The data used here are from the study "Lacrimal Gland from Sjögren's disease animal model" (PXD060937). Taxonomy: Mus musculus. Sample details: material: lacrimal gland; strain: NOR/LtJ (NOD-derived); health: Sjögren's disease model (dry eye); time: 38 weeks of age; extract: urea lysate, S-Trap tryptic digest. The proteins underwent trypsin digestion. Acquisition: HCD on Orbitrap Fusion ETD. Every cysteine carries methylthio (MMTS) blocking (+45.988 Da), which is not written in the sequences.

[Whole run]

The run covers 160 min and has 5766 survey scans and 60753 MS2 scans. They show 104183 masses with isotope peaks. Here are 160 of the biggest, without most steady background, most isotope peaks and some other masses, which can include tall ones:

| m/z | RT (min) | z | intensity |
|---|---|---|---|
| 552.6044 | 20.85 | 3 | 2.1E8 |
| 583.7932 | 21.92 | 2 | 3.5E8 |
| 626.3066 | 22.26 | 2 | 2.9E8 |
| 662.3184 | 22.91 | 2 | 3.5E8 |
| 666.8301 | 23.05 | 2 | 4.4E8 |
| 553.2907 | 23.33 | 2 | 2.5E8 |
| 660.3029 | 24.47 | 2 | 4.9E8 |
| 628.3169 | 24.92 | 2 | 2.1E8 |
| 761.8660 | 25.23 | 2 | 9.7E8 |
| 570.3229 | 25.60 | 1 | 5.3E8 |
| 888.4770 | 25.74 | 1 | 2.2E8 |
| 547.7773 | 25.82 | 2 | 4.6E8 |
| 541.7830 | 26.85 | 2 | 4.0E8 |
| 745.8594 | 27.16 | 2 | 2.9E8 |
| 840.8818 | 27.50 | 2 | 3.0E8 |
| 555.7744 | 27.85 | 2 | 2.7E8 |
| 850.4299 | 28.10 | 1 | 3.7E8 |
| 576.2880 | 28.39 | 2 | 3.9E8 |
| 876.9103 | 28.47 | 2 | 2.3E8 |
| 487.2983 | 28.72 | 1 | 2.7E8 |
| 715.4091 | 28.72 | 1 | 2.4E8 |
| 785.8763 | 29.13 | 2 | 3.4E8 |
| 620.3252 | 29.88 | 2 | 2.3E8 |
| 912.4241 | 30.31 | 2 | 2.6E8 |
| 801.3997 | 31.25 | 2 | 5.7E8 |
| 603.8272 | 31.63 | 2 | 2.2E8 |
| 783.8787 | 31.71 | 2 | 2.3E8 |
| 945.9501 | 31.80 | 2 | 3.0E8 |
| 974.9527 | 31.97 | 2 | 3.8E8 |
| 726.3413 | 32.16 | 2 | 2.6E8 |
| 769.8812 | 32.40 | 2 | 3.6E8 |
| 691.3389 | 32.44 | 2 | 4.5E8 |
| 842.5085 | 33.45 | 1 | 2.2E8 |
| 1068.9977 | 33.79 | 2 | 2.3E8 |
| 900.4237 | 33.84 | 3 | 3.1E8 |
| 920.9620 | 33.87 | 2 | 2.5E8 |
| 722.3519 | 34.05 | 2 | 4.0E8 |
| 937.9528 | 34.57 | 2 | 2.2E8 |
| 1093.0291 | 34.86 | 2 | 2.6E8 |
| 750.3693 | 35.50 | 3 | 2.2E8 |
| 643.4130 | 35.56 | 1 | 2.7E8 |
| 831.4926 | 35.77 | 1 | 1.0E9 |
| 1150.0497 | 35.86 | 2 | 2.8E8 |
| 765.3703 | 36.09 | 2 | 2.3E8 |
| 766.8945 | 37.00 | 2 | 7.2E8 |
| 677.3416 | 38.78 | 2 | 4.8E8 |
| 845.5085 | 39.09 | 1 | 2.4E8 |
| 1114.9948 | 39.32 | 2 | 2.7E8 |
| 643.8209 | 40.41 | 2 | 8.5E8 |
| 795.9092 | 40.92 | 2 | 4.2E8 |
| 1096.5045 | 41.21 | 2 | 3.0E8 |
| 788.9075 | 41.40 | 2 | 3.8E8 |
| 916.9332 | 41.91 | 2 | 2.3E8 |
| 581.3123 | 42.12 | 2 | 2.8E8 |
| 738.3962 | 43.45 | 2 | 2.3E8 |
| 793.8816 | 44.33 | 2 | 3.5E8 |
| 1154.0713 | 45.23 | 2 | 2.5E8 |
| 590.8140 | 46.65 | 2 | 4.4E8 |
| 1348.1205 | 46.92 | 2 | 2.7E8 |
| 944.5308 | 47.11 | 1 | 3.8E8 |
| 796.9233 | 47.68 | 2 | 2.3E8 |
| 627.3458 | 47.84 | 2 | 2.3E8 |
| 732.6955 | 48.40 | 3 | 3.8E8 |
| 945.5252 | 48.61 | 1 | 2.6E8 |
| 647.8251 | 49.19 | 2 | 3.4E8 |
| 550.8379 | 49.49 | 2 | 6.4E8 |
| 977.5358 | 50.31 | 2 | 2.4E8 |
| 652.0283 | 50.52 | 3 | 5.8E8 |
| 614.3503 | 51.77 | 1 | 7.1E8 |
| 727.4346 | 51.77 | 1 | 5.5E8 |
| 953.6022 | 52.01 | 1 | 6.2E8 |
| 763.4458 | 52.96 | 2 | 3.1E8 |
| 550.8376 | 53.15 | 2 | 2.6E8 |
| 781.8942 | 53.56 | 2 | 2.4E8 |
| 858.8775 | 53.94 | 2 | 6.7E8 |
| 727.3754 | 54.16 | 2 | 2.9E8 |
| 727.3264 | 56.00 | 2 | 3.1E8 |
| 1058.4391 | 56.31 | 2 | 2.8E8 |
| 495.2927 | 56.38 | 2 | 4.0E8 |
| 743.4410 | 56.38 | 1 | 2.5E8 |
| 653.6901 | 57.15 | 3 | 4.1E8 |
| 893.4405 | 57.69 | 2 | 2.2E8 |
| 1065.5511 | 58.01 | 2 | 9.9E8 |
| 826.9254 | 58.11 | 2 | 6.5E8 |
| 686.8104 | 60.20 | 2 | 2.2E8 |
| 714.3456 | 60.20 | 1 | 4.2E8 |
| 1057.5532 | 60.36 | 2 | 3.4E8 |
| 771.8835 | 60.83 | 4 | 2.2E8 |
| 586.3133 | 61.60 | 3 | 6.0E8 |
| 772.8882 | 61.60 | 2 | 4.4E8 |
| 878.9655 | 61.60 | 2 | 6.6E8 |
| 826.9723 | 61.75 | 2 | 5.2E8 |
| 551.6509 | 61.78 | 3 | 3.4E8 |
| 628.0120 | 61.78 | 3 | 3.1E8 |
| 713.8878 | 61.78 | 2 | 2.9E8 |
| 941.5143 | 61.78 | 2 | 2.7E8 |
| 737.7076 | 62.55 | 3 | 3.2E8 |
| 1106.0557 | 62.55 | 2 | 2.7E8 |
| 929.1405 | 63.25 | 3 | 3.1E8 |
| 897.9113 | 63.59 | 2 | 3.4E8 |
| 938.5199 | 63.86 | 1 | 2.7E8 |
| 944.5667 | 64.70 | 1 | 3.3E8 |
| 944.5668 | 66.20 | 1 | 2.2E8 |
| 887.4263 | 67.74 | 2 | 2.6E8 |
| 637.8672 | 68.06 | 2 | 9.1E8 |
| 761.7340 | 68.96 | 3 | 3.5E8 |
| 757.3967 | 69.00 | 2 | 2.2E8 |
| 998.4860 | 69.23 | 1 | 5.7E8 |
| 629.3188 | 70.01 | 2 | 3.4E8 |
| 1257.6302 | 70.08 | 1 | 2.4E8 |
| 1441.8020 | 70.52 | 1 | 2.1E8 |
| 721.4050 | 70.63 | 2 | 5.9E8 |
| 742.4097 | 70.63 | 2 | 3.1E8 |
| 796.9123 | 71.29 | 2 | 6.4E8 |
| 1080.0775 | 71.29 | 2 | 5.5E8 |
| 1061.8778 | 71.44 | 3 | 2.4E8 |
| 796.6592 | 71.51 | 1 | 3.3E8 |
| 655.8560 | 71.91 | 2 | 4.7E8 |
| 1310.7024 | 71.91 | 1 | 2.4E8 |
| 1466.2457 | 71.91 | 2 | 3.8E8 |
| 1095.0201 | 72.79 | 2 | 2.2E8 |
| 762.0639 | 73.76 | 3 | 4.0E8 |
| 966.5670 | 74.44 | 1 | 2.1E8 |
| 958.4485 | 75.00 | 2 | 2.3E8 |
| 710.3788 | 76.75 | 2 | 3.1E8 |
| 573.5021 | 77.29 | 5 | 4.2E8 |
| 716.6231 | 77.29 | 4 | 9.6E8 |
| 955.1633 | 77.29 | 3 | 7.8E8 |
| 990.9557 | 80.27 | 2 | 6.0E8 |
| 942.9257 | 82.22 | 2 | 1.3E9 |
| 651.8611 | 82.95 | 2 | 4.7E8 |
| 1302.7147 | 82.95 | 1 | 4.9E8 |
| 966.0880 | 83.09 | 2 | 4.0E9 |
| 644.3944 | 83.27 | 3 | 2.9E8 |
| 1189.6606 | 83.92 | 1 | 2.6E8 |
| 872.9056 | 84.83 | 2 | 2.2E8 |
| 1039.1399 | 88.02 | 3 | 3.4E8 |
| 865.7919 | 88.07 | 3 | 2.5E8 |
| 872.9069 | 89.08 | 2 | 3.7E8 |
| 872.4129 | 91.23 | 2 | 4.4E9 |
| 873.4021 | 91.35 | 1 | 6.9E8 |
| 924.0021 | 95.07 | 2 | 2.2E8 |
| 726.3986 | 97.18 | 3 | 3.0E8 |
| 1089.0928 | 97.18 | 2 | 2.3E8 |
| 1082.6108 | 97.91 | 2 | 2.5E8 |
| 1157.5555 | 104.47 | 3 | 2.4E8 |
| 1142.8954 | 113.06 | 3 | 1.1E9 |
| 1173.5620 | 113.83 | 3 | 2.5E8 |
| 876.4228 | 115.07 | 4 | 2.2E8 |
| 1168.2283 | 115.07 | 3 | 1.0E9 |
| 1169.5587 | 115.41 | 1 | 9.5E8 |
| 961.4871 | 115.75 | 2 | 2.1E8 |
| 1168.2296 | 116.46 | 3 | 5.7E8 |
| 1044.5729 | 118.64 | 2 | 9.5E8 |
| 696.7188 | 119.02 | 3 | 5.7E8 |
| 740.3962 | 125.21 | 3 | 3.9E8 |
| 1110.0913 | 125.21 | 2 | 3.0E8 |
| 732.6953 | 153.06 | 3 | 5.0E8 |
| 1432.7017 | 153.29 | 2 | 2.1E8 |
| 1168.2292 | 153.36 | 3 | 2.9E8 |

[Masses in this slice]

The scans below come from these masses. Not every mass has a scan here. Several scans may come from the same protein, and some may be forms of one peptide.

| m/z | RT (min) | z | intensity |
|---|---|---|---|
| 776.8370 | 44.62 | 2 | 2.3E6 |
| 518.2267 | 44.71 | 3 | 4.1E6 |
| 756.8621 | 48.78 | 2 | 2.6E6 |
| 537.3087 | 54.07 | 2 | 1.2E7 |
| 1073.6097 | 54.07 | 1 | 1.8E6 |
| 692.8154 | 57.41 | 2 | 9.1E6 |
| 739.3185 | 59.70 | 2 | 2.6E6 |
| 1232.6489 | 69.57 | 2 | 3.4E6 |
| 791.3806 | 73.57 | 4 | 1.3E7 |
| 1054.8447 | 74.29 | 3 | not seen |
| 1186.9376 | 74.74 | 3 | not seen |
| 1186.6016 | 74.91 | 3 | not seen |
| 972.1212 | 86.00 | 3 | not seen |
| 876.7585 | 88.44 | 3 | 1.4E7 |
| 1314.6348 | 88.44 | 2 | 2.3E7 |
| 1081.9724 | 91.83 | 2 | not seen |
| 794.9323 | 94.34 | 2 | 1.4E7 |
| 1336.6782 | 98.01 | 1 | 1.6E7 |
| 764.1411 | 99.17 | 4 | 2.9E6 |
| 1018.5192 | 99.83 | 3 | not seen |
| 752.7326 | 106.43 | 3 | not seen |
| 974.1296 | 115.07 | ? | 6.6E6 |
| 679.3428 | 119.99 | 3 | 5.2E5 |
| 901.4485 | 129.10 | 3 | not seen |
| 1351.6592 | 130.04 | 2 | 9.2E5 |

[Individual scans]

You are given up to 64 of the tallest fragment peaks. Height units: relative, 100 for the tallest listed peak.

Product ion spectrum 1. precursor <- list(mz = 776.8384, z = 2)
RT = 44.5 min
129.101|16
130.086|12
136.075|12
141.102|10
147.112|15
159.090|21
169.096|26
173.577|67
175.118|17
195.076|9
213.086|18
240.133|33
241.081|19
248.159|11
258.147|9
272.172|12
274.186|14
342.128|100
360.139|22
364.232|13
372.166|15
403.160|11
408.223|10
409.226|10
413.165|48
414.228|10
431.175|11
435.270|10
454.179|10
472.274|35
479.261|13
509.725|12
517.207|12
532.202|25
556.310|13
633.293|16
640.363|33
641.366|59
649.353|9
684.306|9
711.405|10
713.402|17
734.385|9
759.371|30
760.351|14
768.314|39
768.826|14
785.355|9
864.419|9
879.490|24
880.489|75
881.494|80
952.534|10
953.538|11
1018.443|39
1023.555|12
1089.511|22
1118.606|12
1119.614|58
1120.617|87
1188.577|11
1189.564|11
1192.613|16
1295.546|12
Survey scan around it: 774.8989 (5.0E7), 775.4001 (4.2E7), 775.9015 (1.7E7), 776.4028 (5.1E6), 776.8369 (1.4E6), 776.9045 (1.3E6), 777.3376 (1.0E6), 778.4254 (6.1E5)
Peptide: WANYHLENAGCTK 90%
Marked peaks:
| m/z | ion |
|---|---|
| 147.112 | y1 |
| 248.159 | y2 |
| 454.179 | y4 |
| 1018.443 | y9 |
| 509.725 | y9++ |
| 1295.546 | y11 |
| 372.166 | b3 |
| 129.101 | y1-H2O |
| 130.086 | y1-NH3 |
| 136.075 | Y immonium |
| 159.090 | W immonium |

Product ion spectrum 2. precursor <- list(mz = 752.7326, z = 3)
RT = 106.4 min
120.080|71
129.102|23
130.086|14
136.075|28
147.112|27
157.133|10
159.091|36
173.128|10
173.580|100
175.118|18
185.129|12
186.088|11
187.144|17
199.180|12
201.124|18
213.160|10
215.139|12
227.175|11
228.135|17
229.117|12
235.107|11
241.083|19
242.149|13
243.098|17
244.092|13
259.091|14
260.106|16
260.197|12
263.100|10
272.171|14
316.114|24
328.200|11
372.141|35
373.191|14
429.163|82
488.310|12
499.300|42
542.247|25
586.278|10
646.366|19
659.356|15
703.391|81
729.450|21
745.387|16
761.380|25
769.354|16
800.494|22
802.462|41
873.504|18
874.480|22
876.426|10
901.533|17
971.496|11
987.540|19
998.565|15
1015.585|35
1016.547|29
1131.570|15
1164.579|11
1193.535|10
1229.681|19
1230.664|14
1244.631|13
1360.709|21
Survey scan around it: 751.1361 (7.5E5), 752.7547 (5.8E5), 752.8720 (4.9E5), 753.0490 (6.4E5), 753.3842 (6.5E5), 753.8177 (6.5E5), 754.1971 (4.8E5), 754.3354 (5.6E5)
Peptide: GAMLVQDVAGDVLNAVGFPLNR 90%
Marked peaks:
| m/z | ion |
|---|---|
| 175.118 | y1 |
| 499.300 | y4 |
| 646.366 | y5 |
| 703.391 | y6 |
| 802.462 | y7 |
| 873.504 | y8 |
| 987.540 | y9 |
| 260.106 | b3 |
| 373.191 | b4 |
| 228.135 | internal VAG |
| 244.092 | internal AGD |
| 120.080 | F immonium |

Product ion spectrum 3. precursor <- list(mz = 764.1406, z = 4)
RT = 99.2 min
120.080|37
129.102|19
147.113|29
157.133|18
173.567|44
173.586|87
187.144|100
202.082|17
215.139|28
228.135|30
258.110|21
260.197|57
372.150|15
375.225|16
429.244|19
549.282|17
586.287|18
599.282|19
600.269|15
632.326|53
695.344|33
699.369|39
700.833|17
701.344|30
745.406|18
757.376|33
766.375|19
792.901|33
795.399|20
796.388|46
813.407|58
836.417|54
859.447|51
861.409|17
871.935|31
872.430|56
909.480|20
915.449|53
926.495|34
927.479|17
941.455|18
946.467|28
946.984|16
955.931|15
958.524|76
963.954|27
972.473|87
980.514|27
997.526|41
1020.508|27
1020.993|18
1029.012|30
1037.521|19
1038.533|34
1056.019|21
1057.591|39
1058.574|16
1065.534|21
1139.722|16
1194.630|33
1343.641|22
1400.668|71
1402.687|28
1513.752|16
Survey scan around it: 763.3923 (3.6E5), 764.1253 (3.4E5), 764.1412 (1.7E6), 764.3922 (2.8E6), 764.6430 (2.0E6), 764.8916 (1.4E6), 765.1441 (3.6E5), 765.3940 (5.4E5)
Peptide: TIQENLNLALNSASAIGCHVVNIGAEDLK 99%
Marked peaks:
| m/z | ion |
|---|---|
| 147.113 | y1 |
| 260.197 | y2 |
| 375.225 | y3 |
| 632.326 | y6 |
| 745.406 | y7 |
| 859.447 | y8 |
| 958.524 | y9 |
| 1057.591 | y10 |
| 1194.630 | y11 |
| 1343.641 | y12 |
| 1400.668 | y13 |
| 700.833 | y13++ |
| 1513.752 | y14 |
| 757.376 | y14++ |
| 792.901 | y15++ |
| 836.417 | y16++ |
| 871.935 | y17++ |
| 915.449 | y18++ |
| 972.473 | y19++ |
| 1029.012 | y20++ |
| 215.139 | b2 |
| 586.287 | b5 |
| 699.369 | b6 |
| 813.407 | b7 |
| 926.495 | b8 |
| 997.526 | b9 |
| 129.102 | y1-H2O |
| 963.954 | y19-NH3++ |
| 1020.508 | y20-NH3++ |
| 1056.019 | y21-NH3++ |
| 795.399 | b7-H2O |
| 796.388 | b7-NH3 |
| 909.480 | b8-NH3 |
| 980.514 | b9-NH3 |
| 187.144 | a2 |
| 202.082 | internal NS |
| 228.135 | internal NL |
| 258.110 | internal QE |
| 372.150 | internal QEN |
| 872.430 | y17++ isotope |

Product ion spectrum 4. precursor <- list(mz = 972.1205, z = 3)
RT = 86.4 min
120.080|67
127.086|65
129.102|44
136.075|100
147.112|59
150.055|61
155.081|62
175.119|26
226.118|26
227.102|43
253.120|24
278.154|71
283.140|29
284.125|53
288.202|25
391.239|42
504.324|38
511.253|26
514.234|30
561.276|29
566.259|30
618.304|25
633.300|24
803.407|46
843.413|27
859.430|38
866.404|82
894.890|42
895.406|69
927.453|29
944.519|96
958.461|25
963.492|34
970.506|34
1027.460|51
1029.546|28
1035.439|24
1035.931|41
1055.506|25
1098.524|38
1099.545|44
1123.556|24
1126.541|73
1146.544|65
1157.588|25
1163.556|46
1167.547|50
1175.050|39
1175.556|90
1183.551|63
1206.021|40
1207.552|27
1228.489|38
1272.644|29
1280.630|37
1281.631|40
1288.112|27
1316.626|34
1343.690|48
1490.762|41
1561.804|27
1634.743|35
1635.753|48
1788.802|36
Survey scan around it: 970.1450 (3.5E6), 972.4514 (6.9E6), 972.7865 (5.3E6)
Peptide: GPEGPQGPP(ox)GHVGPP(ox)GPDECEILDIIMK 65%; something else 35%
Marked peaks:
| m/z | ion |
|---|---|
| 147.112 | y1 |
| 278.154 | y2 |
| 391.239 | y3 |
| 504.324 | y4 |
| 1123.556 | y9 |
| 1634.743 | y14 |
| 866.404 | y15++ |
| 1788.802 | y16 |
| 1146.544 | y21++ |
| 1175.050 | y22++ |
| 155.081 | b2 |
| 284.125 | b3 |
| 566.259 | b6 |
| 1027.460 | b11 |
| 514.234 | b11++ |
| 1126.541 | b12 |
| 1183.551 | b13 |
| 1206.021 | b24++ |
| 129.102 | y1-H2O |
| 127.086 | a2 |
| 283.140 | internal GPQ |
| 561.276 | internal PP(ox)GHVG |
| 1175.556 | y22++ isotope |
| 1635.753 | y14 isotope |

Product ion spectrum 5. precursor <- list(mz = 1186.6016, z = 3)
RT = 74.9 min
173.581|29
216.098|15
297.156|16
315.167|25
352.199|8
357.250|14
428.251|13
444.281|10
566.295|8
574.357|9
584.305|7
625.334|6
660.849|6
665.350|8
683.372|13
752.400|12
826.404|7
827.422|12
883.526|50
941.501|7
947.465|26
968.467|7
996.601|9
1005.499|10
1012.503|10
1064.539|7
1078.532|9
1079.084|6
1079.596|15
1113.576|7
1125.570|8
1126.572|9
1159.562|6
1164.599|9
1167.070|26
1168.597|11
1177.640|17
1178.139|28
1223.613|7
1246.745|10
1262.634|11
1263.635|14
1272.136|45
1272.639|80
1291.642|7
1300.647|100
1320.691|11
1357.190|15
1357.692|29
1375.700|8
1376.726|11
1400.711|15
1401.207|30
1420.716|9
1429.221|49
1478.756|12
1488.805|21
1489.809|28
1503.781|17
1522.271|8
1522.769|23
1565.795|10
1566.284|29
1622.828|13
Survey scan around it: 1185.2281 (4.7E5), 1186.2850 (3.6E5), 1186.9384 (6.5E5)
Peptide: NTVLSSVGSIGPLPNLDLEESDRPNSTITTSSTR 99%
Marked peaks:
| m/z | ion |
|---|---|
| 1164.599 | y11 |
| 1320.691 | y12 |
| 660.849 | y12++ |
| 1522.769 | y14 |
| 826.404 | y15++ |
| 947.465 | y17++ |
| 1167.070 | y21++ |
| 1223.613 | y22++ |
| 1272.136 | y23++ |
| 1300.647 | y24++ |
| 1357.190 | y25++ |
| 1400.711 | y26++ |
| 1429.221 | y27++ |
| 1478.756 | y28++ |
| 1522.271 | y29++ |
| 1565.795 | y30++ |
| 216.098 | b2 |
| 315.167 | b3 |
| 428.251 | b4 |
| 1263.635 | y23-NH3++ |
| 1291.642 | y24-H2O++ |
| 1420.716 | y27-NH3++ |
| 297.156 | b3-H2O |
| 584.305 | b6-H2O |
| 683.372 | b7-H2O |
| 827.422 | b9-H2O |
| 941.501 | b10-NH3 |
| 1272.639 | y23++ isotope |
| 1357.692 | y25++ isotope |
| 1401.207 | y26++ isotope |
| 1566.284 | y30++ isotope |

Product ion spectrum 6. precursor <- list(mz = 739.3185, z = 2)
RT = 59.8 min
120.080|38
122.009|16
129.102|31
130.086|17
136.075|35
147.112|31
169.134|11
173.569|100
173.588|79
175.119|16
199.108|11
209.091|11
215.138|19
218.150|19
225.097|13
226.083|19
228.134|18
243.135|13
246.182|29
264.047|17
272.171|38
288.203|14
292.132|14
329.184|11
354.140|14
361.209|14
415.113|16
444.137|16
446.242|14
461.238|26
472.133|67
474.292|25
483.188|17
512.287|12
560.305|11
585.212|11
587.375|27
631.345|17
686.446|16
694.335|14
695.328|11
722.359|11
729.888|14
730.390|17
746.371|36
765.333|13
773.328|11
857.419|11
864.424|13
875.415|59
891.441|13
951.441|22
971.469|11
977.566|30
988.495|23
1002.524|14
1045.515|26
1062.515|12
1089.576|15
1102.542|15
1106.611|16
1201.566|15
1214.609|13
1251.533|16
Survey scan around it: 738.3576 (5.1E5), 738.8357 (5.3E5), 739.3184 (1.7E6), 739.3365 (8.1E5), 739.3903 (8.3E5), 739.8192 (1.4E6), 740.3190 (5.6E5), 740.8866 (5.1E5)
Peptide: EPCGGLEDAVNEAK 99%
Marked peaks:
| m/z | ion |
|---|---|
| 147.112 | y1 |
| 218.150 | y2 |
| 461.238 | y4 |
| 560.305 | y5 |
| 631.345 | y6 |
| 746.371 | y7 |
| 875.415 | y8 |
| 988.495 | y9 |
| 1045.515 | y10 |
| 1102.542 | y11 |
| 1251.533 | y12 |
| 129.102 | y1-H2O |
| 130.086 | y1-NH3 |
| 329.184 | y3-H2O |
| 971.469 | y9-NH3 |
| 209.091 | b2-H2O |
| 415.113 | b4-H2O |
| 472.133 | b5-H2O |
| 585.212 | b6-H2O |
| 199.108 | a2 |
| 228.134 | internal GGL |
| 264.047 | internal CGG |

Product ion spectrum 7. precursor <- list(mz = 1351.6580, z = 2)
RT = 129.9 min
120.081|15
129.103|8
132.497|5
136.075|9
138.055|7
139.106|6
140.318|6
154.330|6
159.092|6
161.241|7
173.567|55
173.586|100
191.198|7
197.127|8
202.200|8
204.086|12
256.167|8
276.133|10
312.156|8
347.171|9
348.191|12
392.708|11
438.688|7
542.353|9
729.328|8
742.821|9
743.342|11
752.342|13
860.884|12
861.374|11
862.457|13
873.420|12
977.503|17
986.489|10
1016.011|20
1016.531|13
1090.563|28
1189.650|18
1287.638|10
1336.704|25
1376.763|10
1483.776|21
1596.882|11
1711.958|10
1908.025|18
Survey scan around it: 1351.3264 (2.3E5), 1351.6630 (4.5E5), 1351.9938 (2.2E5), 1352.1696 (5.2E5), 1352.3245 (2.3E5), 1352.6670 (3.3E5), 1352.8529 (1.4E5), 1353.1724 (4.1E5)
Peptide: AIAFQDCPVDLFFVLDTSESVALR 90%
Marked peaks:
| m/z | ion |
|---|---|
| 862.457 | y8 |
| 977.503 | y9 |
| 1090.563 | y10 |
| 1189.650 | y11 |
| 1336.704 | y12 |
| 1483.776 | y13 |
| 1596.882 | y14 |
| 1908.025 | y17 |
| 256.167 | b3 |
| 312.156 | internal PVD |
| 347.171 | internal AFQ |
| 120.081 | F immonium |

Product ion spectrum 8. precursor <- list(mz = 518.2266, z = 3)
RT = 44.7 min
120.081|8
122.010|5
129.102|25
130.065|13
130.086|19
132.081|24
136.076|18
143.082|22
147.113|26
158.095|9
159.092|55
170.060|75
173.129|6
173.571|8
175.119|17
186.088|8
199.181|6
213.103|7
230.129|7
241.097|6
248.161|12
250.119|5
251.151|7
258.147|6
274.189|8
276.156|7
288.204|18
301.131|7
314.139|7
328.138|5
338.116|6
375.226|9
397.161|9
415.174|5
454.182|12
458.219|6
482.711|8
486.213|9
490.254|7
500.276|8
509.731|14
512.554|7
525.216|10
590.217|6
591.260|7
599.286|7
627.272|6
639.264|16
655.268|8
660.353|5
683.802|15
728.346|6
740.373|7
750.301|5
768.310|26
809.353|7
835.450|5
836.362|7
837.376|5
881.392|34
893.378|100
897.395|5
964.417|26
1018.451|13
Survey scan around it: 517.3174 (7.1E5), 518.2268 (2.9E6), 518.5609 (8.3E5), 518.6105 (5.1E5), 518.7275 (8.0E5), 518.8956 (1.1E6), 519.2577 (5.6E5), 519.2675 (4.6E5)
The same neutral mass as scan 1, at another charge and at about the same time. Shared peaks include scan 1's y1, y2, y4, y9 and y9++.
Peptide: WANYHLENAGCTK 99%
Marked peaks:
| m/z | ion |
|---|---|
| 147.113 | y1 |
| 248.161 | y2 |
| 397.161 | y3 |
| 454.182 | y4 |
| 525.216 | y5 |
| 639.264 | y6 |
| 768.310 | y7 |
| 881.392 | y8 |
| 1018.451 | y9 |
| 509.731 | y9++ |
| 591.260 | y10++ |
| 683.802 | y12++ |
| 129.102 | y1-H2O |
| 130.086 | y1-NH3 |
| 750.301 | y7-H2O |
| 655.268 | b5-NH3 |
| 328.138 | b5-NH3++ |
| 897.395 | b7-NH3 |
| 230.129 | a2 |
| 512.554 | precursor-NH3+++ |
| 415.174 | internal NYH |
| 486.213 | internal ANYH |
| 136.076 | Y immonium |
| 159.092 | W immonium |

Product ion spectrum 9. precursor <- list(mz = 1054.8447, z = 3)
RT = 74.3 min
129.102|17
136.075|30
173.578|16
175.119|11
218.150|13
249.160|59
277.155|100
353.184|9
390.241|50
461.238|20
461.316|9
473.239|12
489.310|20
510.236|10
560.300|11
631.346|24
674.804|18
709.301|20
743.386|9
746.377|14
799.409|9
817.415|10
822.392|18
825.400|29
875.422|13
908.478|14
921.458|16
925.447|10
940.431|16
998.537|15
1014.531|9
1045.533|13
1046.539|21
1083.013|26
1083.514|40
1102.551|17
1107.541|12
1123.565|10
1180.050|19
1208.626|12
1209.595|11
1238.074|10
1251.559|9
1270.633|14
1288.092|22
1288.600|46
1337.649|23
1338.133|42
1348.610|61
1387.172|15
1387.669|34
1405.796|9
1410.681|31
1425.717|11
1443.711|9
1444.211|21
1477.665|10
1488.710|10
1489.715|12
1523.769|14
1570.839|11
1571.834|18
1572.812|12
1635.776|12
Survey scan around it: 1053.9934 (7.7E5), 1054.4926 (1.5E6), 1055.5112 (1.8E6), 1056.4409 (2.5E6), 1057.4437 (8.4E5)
Against scan 6, the neutral mass is about 1684.89 Da heavier. Shared peaks include scan 6's y4, y5, y6, y7, y8, y10, y11 and y12.
Peptide: YLIVVTDGHPLEGYKEPCGGLEDAVNEAK 99%
Marked peaks:
| m/z | ion |
|---|---|
| 218.150 | y2 |
| 461.238 | y4 |
| 560.300 | y5 |
| 631.346 | y6 |
| 746.377 | y7 |
| 875.422 | y8 |
| 1045.533 | y10 |
| 1102.551 | y11 |
| 1251.559 | y12 |
| 1348.610 | y13 |
| 674.804 | y13++ |
| 1477.665 | y14 |
| 1083.013 | y20++ |
| 1180.050 | y22++ |
| 1288.092 | y24++ |
| 1337.649 | y25++ |
| 1387.172 | y26++ |
| 1443.711 | y27++ |
| 277.155 | b2 |
| 390.241 | b3 |
| 489.310 | b4 |
| 998.537 | b9 |
| 129.102 | y1-H2O |
| 249.160 | a2 |
| 461.316 | a4 |
| 136.075 | Y immonium |
| 1083.514 | y20++ isotope |
| 1288.600 | y24++ isotope |
| 1387.669 | y26++ isotope |
| 1444.211 | y27++ isotope |

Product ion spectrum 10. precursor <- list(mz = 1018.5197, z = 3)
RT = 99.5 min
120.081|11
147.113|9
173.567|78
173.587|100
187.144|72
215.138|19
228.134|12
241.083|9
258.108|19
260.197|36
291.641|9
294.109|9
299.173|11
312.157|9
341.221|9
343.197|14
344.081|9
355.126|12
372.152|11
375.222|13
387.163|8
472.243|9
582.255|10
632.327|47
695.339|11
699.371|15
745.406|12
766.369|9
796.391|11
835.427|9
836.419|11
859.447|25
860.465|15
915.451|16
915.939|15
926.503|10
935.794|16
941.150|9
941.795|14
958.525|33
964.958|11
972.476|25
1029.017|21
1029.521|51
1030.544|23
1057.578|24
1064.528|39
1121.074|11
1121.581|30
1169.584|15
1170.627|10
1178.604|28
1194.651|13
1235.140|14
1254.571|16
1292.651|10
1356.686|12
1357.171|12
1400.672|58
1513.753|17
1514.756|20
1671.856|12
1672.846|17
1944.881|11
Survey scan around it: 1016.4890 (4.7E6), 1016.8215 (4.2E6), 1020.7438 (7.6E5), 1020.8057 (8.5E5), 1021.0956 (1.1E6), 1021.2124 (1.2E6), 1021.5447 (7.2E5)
Same neutral mass as scan 3, at another charge and at about the same time. The peaks in common include that scan's y10, y11, y13, y14, y16++, y18++, y19++ and y20++.
Peptide: TIQENLNLALNSASAIGCHVVNIGAEDLK 99%
Marked peaks:
| m/z | ion |
|---|---|
| 147.113 | y1 |
| 260.197 | y2 |
| 375.222 | y3 |
| 632.327 | y6 |
| 745.406 | y7 |
| 859.447 | y8 |
| 958.525 | y9 |
| 1057.578 | y10 |
| 1194.651 | y11 |
| 1400.672 | y13 |
| 1513.753 | y14 |
| 836.419 | y16++ |
| 915.451 | y18++ |
| 972.476 | y19++ |
| 1029.017 | y20++ |
| 1064.528 | y21++ |
| 1121.074 | y22++ |
| 215.138 | b2 |
| 343.197 | b3 |
| 472.243 | b4 |
| 699.371 | b6 |
| 926.503 | b8 |
| 1169.584 | y23-NH3++ |
| 796.391 | b7-NH3 |
| 187.144 | a2 |
| 228.134 | internal NL |
| 258.108 | internal QE |
| 299.173 | internal NLA |
| 341.221 | internal LNL |
| 372.152 | internal QEN |
| 1029.521 | y20++ isotope |
| 1514.756 | y14 isotope |

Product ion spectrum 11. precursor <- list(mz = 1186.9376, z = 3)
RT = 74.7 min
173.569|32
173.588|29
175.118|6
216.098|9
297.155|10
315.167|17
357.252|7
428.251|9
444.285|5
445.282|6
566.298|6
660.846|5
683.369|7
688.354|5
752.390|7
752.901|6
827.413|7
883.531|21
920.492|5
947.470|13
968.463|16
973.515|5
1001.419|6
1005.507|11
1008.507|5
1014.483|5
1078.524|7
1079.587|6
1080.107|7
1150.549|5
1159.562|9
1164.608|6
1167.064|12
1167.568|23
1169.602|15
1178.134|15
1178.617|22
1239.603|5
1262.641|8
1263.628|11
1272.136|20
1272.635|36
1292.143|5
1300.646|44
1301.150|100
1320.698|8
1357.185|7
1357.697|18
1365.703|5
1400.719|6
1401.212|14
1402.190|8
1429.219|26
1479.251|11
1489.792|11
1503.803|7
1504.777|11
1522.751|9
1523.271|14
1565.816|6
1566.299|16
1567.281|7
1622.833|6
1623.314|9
Against scan 5, the neutral mass is about 1.01 Da heavier. The peaks in common include scan 5's b2, b3, b4, y11, y12, y12++, y14 and y17++. Moved by the same mass, divided by the ion's charge: scan 5's y21++ to 1167.568, y23++ to 1272.635, y24++ to 1301.150, y25++ to 1357.697, y26++ to 1401.212.
Peptide: NTVLSSVGSIGPLPN(deam)LDLEESDRPNSTITTSSTR 65%; NTVLSSVGSIGPLPNLDLEESDRPNSTITTSSTR with an M+1 precursor 15%; something else 20%
Marked peaks under the best match:
| m/z | ion |
|---|---|
| 175.118 | y1 |
| 1164.608 | y11 |
| 1320.698 | y12 |
| 660.846 | y12++ |
| 1522.751 | y14 |
| 947.470 | y17++ |
| 1167.568 | y21++ |
| 1272.635 | y23++ |
| 1301.150 | y24++ |
| 1357.697 | y25++ |
| 1401.212 | y26++ |
| 1479.251 | y28++ |
| 1566.299 | y30++ |
| 1622.833 | y31++ |
| 216.098 | b2 |
| 315.167 | b3 |
| 428.251 | b4 |
| 1504.777 | b29++ |
| 173.588 | y3-NH3++ |
| 1263.628 | y23-H2O++ |
| 1292.143 | y24-H2O++ |
| 297.155 | b3-H2O |
| 683.369 | b7-H2O |
| 827.413 | b9-H2O |

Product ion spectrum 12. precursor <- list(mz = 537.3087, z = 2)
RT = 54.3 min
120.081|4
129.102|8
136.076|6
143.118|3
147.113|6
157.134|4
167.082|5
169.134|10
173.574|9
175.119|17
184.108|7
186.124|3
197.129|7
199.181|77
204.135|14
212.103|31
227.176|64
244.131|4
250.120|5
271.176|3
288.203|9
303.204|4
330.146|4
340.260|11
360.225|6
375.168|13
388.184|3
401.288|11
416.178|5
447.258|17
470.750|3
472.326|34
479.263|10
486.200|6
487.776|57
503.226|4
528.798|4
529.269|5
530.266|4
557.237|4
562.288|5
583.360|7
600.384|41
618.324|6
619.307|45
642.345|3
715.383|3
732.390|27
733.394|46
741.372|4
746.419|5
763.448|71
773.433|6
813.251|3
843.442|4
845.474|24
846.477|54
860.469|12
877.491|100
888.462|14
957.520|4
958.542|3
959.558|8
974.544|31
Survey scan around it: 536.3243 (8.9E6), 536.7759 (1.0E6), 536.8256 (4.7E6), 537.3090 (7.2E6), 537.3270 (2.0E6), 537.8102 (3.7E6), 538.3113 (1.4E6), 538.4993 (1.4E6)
Peptide: VPNYQALLR 99%
Marked peaks:
| m/z | ion |
|---|---|
| 175.119 | y1 |
| 288.203 | y2 |
| 401.288 | y3 |
| 472.326 | y4 |
| 600.384 | y5 |
| 763.448 | y6 |
| 877.491 | y7 |
| 974.544 | y8 |
| 487.776 | y8++ |
| 197.129 | b2 |
| 271.176 | y2-NH3 |
| 583.360 | y5-NH3 |
| 746.419 | y6-NH3 |
| 860.469 | y7-NH3 |
| 957.520 | y8-NH3 |
| 479.263 | y8-NH3++ |
| 169.134 | a2 |
| 528.798 | precursor-NH3++ |
| 184.108 | internal PN-CO |
| 199.181 | internal LL-CO |
| 212.103 | internal PN |
| 227.176 | internal LL |
| 375.168 | internal PNY |
| 503.226 | internal PNYQ |
| 136.076 | Y immonium |

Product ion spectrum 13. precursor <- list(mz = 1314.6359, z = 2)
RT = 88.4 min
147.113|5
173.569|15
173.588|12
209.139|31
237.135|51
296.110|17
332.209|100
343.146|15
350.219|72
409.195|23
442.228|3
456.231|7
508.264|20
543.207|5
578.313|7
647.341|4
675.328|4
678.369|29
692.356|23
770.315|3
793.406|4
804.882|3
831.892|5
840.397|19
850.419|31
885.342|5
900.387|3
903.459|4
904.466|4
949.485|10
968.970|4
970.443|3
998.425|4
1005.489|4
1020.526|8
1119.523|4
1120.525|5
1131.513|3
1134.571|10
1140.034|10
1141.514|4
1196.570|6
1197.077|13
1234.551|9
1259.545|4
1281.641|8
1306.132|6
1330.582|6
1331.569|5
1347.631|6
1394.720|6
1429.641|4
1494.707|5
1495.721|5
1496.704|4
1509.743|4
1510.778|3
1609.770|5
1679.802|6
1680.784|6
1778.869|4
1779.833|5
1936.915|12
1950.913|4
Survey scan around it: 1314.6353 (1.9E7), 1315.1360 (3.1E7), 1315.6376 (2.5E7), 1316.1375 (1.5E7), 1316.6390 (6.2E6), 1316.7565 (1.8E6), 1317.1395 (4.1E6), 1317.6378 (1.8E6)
Peptide: HVIPMNPNTDDLFNAVGDGIVLCK 99%
Marked peaks:
| m/z | ion |
|---|---|
| 147.113 | y1 |
| 296.110 | y2 |
| 409.195 | y3 |
| 508.264 | y4 |
| 678.369 | y6 |
| 793.406 | y7 |
| 850.419 | y8 |
| 949.485 | y9 |
| 1020.526 | y10 |
| 1134.571 | y11 |
| 1281.641 | y12 |
| 1394.720 | y13 |
| 1509.743 | y14 |
| 1936.915 | y18 |
| 968.970 | y18++ |
| 1140.034 | y21++ |
| 1196.570 | y22++ |
| 237.135 | b2 |
| 350.219 | b3 |
| 578.313 | b5 |
| 692.356 | b6 |
| 903.459 | b8 |
| 1119.523 | b10 |
| 1234.551 | b11 |
| 1347.631 | b12 |
| 1494.707 | b13 |
| 804.882 | b14++ |
| 1679.802 | b15 |
| 840.397 | b15++ |
| 1778.869 | b16 |
| 1950.913 | b18 |
| 1131.513 | y21-NH3++ |
| 332.209 | b3-H2O |
| 675.328 | b6-NH3 |
| 831.892 | b15-NH3++ |
| 209.139 | a2 |
| 1306.132 | precursor-NH3++ |
| 343.146 | internal PMN |
| 456.231 | internal IPMN |
| 543.207 | internal PNTDD |
| 904.466 | b8 isotope |
| 1120.525 | b10 isotope |
| 1197.077 | y22++ isotope |
| 1495.721 | b13 isotope |

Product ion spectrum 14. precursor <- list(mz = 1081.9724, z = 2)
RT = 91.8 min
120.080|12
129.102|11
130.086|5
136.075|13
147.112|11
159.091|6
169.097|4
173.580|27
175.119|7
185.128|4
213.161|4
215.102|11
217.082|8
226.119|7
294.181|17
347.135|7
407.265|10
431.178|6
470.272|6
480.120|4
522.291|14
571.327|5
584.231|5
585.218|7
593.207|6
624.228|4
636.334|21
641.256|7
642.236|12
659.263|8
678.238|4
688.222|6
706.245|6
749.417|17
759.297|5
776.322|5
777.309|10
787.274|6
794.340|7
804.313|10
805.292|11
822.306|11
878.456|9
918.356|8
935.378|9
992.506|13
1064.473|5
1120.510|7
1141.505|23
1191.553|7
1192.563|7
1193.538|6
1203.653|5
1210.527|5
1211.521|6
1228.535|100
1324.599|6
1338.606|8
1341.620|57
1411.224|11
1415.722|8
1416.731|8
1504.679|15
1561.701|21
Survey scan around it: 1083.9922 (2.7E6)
Peptide: VDTDGNGYISCNELNDLFK 99%
Marked peaks:
| m/z | ion |
|---|---|
| 147.112 | y1 |
| 294.181 | y2 |
| 407.265 | y3 |
| 522.291 | y4 |
| 636.334 | y5 |
| 749.417 | y6 |
| 878.456 | y7 |
| 992.506 | y8 |
| 1141.505 | y9 |
| 1228.535 | y10 |
| 1341.620 | y11 |
| 1504.679 | y12 |
| 1561.701 | y13 |
| 215.102 | b2 |
| 431.178 | b4 |
| 659.263 | b7 |
| 129.102 | y1-H2O |
| 130.086 | y1-NH3 |
| 1210.527 | y10-H2O |
| 1324.599 | y11-NH3 |
| 584.231 | b6-H2O |
| 585.218 | b6-NH3 |
| 641.256 | b7-H2O |
| 642.236 | b7-NH3 |
| 804.313 | b8-H2O |
| 805.292 | b8-NH3 |
| 217.082 | internal DT |
| 480.120 | internal SCNE |
| 120.080 | F immonium |
| 136.075 | Y immonium |
| 1211.521 | y10-H2O isotope |

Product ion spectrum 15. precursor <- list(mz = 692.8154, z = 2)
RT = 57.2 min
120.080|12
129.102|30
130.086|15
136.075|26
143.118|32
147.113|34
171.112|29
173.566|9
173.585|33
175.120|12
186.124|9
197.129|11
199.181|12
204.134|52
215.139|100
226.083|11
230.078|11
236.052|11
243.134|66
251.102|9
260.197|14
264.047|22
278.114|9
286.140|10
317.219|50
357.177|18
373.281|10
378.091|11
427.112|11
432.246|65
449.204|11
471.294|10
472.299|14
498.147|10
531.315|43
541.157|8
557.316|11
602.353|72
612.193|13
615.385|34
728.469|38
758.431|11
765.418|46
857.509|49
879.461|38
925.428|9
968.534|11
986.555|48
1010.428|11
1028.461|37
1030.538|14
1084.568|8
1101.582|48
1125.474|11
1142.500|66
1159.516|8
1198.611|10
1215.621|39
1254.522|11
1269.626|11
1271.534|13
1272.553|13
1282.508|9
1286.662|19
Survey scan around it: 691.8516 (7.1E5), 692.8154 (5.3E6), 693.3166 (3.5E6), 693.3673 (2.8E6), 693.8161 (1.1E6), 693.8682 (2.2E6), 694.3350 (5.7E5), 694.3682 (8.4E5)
Peptide: LENCNYAVDLGK 99%
Marked peaks:
| m/z | ion |
|---|---|
| 147.113 | y1 |
| 204.134 | y2 |
| 317.219 | y3 |
| 432.246 | y4 |
| 531.315 | y5 |
| 602.353 | y6 |
| 765.418 | y7 |
| 879.461 | y8 |
| 1028.461 | y9 |
| 1142.500 | y10 |
| 1271.534 | y11 |
| 243.134 | b2 |
| 357.177 | b3 |
| 129.102 | y1-H2O |
| 130.086 | y1-NH3 |
| 186.124 | y2-H2O |
| 1125.474 | y10-NH3 |
| 1254.522 | y11-NH3 |
| 215.139 | a2 |
| 143.118 | internal AV-CO |
| 171.112 | internal AV |
| 236.052 | internal NC-CO |
| 264.047 | internal NC |
| 278.114 | internal NY |
| 286.140 | internal AVD |
| 378.091 | internal NCN |
| 427.112 | internal CNY |
| 449.204 | internal YAVD |
| 498.147 | internal CNYA |
| 541.157 | internal NCNY |
| 136.075 | Y immonium |

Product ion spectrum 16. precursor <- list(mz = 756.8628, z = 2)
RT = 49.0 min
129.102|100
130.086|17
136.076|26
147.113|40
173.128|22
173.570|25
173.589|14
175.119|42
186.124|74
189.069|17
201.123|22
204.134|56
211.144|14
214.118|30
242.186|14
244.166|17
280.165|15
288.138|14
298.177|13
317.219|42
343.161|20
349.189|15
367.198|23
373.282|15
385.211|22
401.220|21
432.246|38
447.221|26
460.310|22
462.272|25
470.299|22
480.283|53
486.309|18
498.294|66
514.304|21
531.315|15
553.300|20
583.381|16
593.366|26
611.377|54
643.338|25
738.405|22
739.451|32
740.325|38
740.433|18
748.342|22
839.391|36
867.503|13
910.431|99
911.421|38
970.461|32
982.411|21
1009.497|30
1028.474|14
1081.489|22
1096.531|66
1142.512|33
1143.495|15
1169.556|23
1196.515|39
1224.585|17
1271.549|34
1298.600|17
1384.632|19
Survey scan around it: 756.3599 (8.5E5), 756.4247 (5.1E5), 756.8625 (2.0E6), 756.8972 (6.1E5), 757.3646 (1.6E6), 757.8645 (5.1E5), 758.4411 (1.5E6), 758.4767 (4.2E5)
Relative to scan 15, the neutral mass is about 128.09 Da heavier. Shared peaks include that scan's y1, y2, y3, y4, y5, y9, y10 and y11.
Peptide: KLENCNYAVDLGK 99%
Marked peaks:
| m/z | ion |
|---|---|
| 147.113 | y1 |
| 204.134 | y2 |
| 317.219 | y3 |
| 432.246 | y4 |
| 531.315 | y5 |
| 1028.474 | y9 |
| 1142.512 | y10 |
| 1271.549 | y11 |
| 1384.632 | y12 |
| 242.186 | b2 |
| 982.411 | b8 |
| 1081.489 | b9 |
| 1196.515 | b10 |
| 129.102 | y1-H2O |
| 130.086 | y1-NH3 |
| 186.124 | y2-H2O |
| 748.342 | precursor-NH3++ |
| 385.211 | internal VDLG |
| 136.076 | Y immonium |

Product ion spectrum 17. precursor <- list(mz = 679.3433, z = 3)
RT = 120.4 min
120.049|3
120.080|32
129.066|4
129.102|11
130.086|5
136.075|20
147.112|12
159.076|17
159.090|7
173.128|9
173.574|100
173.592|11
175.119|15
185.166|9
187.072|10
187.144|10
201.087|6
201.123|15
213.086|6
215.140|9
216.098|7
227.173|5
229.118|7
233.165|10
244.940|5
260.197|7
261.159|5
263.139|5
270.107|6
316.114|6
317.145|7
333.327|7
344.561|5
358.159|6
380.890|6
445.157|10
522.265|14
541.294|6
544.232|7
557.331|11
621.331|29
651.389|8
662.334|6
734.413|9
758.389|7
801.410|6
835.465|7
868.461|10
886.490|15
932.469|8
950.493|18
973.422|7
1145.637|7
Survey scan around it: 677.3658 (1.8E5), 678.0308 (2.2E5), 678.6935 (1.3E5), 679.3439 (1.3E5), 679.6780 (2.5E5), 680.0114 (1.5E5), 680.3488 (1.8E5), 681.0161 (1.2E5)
Peptide: DAEEVISQTIDTIVDM(ox)IK 99%
Marked peaks:
| m/z | ion |
|---|---|
| 147.112 | y1 |
| 260.197 | y2 |
| 522.265 | y4 |
| 621.331 | y5 |
| 734.413 | y6 |
| 835.465 | y7 |
| 950.493 | y8 |
| 187.072 | b2 |
| 316.114 | b3 |
| 445.157 | b4 |
| 544.232 | b5 |
| 129.102 | y1-H2O |
| 130.086 | y1-NH3 |
| 557.331 | y5-CH4SO |
| 886.490 | y8-CH4SO |
| 932.469 | y8-H2O |
| 159.076 | a2 |
| 317.145 | internal SQT |
| 358.159 | internal EEV |

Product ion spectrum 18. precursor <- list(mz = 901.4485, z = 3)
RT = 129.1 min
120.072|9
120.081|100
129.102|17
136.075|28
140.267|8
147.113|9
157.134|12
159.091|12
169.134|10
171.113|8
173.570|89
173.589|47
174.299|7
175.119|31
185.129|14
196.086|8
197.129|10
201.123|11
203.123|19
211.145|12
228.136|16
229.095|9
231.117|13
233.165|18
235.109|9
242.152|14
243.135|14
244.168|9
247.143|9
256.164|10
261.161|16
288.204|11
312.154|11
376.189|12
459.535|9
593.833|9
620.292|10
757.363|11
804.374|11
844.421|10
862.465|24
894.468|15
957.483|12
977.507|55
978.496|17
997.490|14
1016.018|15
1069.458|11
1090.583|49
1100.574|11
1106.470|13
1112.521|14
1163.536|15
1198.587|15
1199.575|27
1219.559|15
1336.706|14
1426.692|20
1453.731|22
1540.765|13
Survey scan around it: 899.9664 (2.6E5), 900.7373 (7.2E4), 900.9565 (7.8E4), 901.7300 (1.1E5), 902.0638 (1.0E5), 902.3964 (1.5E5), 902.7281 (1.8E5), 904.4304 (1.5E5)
Same neutral mass as scan 7, at another charge. The peaks in common include that scan's b3, y8, y9, y10 and y12.
Peptide: AIAFQDCPVDLFFVLDTSESVALR 90%
Marked peaks:
| m/z | ion |
|---|---|
| 175.119 | y1 |
| 288.204 | y2 |
| 862.465 | y8 |
| 977.507 | y9 |
| 1090.583 | y10 |
| 1336.706 | y12 |
| 185.129 | b2 |
| 256.164 | b3 |
| 1106.470 | b10 |
| 1219.559 | b11 |
| 157.134 | a2 |
| 312.154 | internal PVD |
| 376.189 | internal DLF |
| 120.081 | F immonium |

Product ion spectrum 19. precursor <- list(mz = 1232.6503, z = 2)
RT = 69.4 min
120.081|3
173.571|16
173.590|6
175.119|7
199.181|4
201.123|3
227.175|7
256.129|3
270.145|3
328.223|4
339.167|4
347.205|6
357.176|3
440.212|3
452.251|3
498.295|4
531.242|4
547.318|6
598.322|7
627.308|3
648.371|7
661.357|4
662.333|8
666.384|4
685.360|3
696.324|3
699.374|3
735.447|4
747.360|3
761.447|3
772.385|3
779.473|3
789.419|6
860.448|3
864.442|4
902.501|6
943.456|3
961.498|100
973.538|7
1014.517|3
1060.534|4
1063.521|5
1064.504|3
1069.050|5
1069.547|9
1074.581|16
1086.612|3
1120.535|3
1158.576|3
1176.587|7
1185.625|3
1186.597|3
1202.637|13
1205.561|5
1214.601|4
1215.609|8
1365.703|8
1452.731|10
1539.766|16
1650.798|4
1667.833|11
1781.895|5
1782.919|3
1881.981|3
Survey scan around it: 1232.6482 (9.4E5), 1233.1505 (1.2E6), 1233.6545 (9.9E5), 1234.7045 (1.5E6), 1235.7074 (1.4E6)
Peptide: ILTPASTLQSSYQIPSETSITAR 99%
Marked peaks:
| m/z | ion |
|---|---|
| 175.119 | y1 |
| 347.205 | y3 |
| 547.318 | y5 |
| 648.371 | y6 |
| 864.442 | y8 |
| 961.498 | y9 |
| 1074.581 | y10 |
| 1202.637 | y11 |
| 1365.703 | y12 |
| 1452.731 | y13 |
| 1539.766 | y14 |
| 1667.833 | y15 |
| 1881.981 | y17 |
| 1069.050 | y20++ |
| 227.175 | b2 |
| 328.223 | b3 |
| 1185.625 | y11-NH3 |
| 1650.798 | y15-NH3 |
| 1060.534 | y20-NH3++ |
| 666.384 | b7-H2O |
| 779.473 | b8-H2O |
| 199.181 | a2 |
| 201.123 | internal SI |
| 256.129 | internal PAS |
| 270.145 | internal TPA |
| 357.176 | internal TPAS |
| 598.322 | internal PASTLQ |
| 1069.547 | y20++ isotope |

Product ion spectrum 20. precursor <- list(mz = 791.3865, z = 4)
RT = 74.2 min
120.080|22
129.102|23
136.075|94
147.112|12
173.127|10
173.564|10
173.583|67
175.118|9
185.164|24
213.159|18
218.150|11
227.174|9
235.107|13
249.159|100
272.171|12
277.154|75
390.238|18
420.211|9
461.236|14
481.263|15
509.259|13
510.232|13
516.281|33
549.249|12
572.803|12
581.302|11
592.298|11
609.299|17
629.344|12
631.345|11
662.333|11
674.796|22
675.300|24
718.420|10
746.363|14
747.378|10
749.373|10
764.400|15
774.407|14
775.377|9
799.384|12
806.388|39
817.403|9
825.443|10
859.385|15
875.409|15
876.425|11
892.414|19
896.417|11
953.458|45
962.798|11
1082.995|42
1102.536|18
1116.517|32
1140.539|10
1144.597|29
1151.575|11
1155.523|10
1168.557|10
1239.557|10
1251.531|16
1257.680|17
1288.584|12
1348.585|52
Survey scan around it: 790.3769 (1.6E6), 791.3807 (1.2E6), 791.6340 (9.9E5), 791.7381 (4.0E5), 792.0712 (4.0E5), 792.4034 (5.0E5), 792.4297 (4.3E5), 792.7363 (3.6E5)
The same neutral mass as scan 9, in a different charge state and at about the same time. Recurring here: scan 9's y4, y6, y7, y8, y11, y13, y13++ and y20++.
Peptide: YLIVVTDGHPLEGYKEPCGGLEDAVNEAK 90%
Marked peaks:
| m/z | ion |
|---|---|
| 147.112 | y1 |
| 218.150 | y2 |
| 461.236 | y4 |
| 631.345 | y6 |
| 746.363 | y7 |
| 875.409 | y8 |
| 1102.536 | y11 |
| 1251.531 | y12 |
| 1348.585 | y13 |
| 674.796 | y13++ |
| 1082.995 | y20++ |
| 962.798 | y27+++ |
| 277.154 | b2 |
| 390.238 | b3 |
| 806.388 | b22+++ |
| 129.102 | y1-H2O |
| 249.159 | a2 |
| 185.164 | internal IV-CO |
| 213.159 | internal IV |
| 227.174 | internal LI |
| 136.075 | Y immonium |
| 675.300 | y13++ isotope |

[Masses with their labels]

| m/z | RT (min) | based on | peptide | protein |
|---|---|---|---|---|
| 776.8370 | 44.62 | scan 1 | WANYHLENAGCTK | Lcp1 |
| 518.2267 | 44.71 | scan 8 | WANYHLENAGCTK | Lcp1 |
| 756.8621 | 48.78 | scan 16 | KLENCNYAVDLGK | Lcp1 |
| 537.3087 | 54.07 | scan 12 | VPNYQALLR | Col6a1 |
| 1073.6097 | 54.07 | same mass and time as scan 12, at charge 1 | VPNYQALLR | Col6a1 |
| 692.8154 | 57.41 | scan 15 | LENCNYAVDLGK | Lcp1 |
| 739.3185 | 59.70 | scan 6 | EPCGGLEDAVNEAK | Col6a1 |
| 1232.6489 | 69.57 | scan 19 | ILTPASTLQSSYQIPSETSITAR | Dsg2 |
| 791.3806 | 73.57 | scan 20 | YLIVVTDGHPLEGYKEPCGGLEDAVNEAK | Col6a1 |
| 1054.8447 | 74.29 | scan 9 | YLIVVTDGHPLEGYKEPCGGLEDAVNEAK | Col6a1 |
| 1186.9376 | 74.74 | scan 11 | NTVLSSVGSIGPLPN(deam)LDLEESDRPNSTITTSSTR (uncertain) | Dsg2, if the peptide is right |
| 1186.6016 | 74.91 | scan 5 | NTVLSSVGSIGPLPNLDLEESDRPNSTITTSSTR | Dsg2 |
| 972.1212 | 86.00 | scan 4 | GPEGPQGPP(ox)GHVGPP(ox)GPDECEILDIIMK (uncertain) | Col6a1, if the peptide is right |
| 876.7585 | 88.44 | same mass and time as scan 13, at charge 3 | HVIPMNPNTDDLFNAVGDGIVLCK | Lcp1 |
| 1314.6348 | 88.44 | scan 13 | HVIPMNPNTDDLFNAVGDGIVLCK | Lcp1 |
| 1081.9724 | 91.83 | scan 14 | VDTDGNGYISCNELNDLFK | Lcp1 |
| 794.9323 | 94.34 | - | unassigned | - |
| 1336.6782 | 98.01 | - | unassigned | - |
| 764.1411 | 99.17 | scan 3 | TIQENLNLALNSASAIGCHVVNIGAEDLK | Lcp1 |
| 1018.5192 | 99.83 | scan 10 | TIQENLNLALNSASAIGCHVVNIGAEDLK | Lcp1 |
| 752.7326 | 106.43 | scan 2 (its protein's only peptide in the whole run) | GAMLVQDVAGDVLNAVGFPLNR | Uncharacterized protein (Q9D927) (rests on one peptide) |
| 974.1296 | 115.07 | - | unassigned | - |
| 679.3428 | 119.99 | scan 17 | DAEEVISQTIDTIVDM(ox)IK | Col6a1 |
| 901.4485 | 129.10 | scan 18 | AIAFQDCPVDLFFVLDTSESVALR | Col6a1 |
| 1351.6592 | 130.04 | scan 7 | AIAFQDCPVDLFFVLDTSESVALR | Col6a1 |

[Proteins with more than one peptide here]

- Scans 1, 3, 8, 10, 13, 14, 15 and 16: 6 peptides of Plastin-2 (Lcp1, Q61233). These scans cover residues 21-39, 142-165, 189-217, 273-285 and 456-468 of its 627 residues.
- Scans 5 and 19: 2 peptides of Desmoglein-2 (Dsg2, O55111). These scans cover residues 1054-1110 of its 1122 residues. Scan 11 may belong here too.
- Scans 6, 7, 9, 12, 17, 18 and 20: 5 peptides of Collagen alpha-1(VI) chain (Col6a1, Q04857). These scans cover residues 27-50, 151-179, 222-239 and 1003-1011 of its 1025 residues. Scan 4 may belong here too.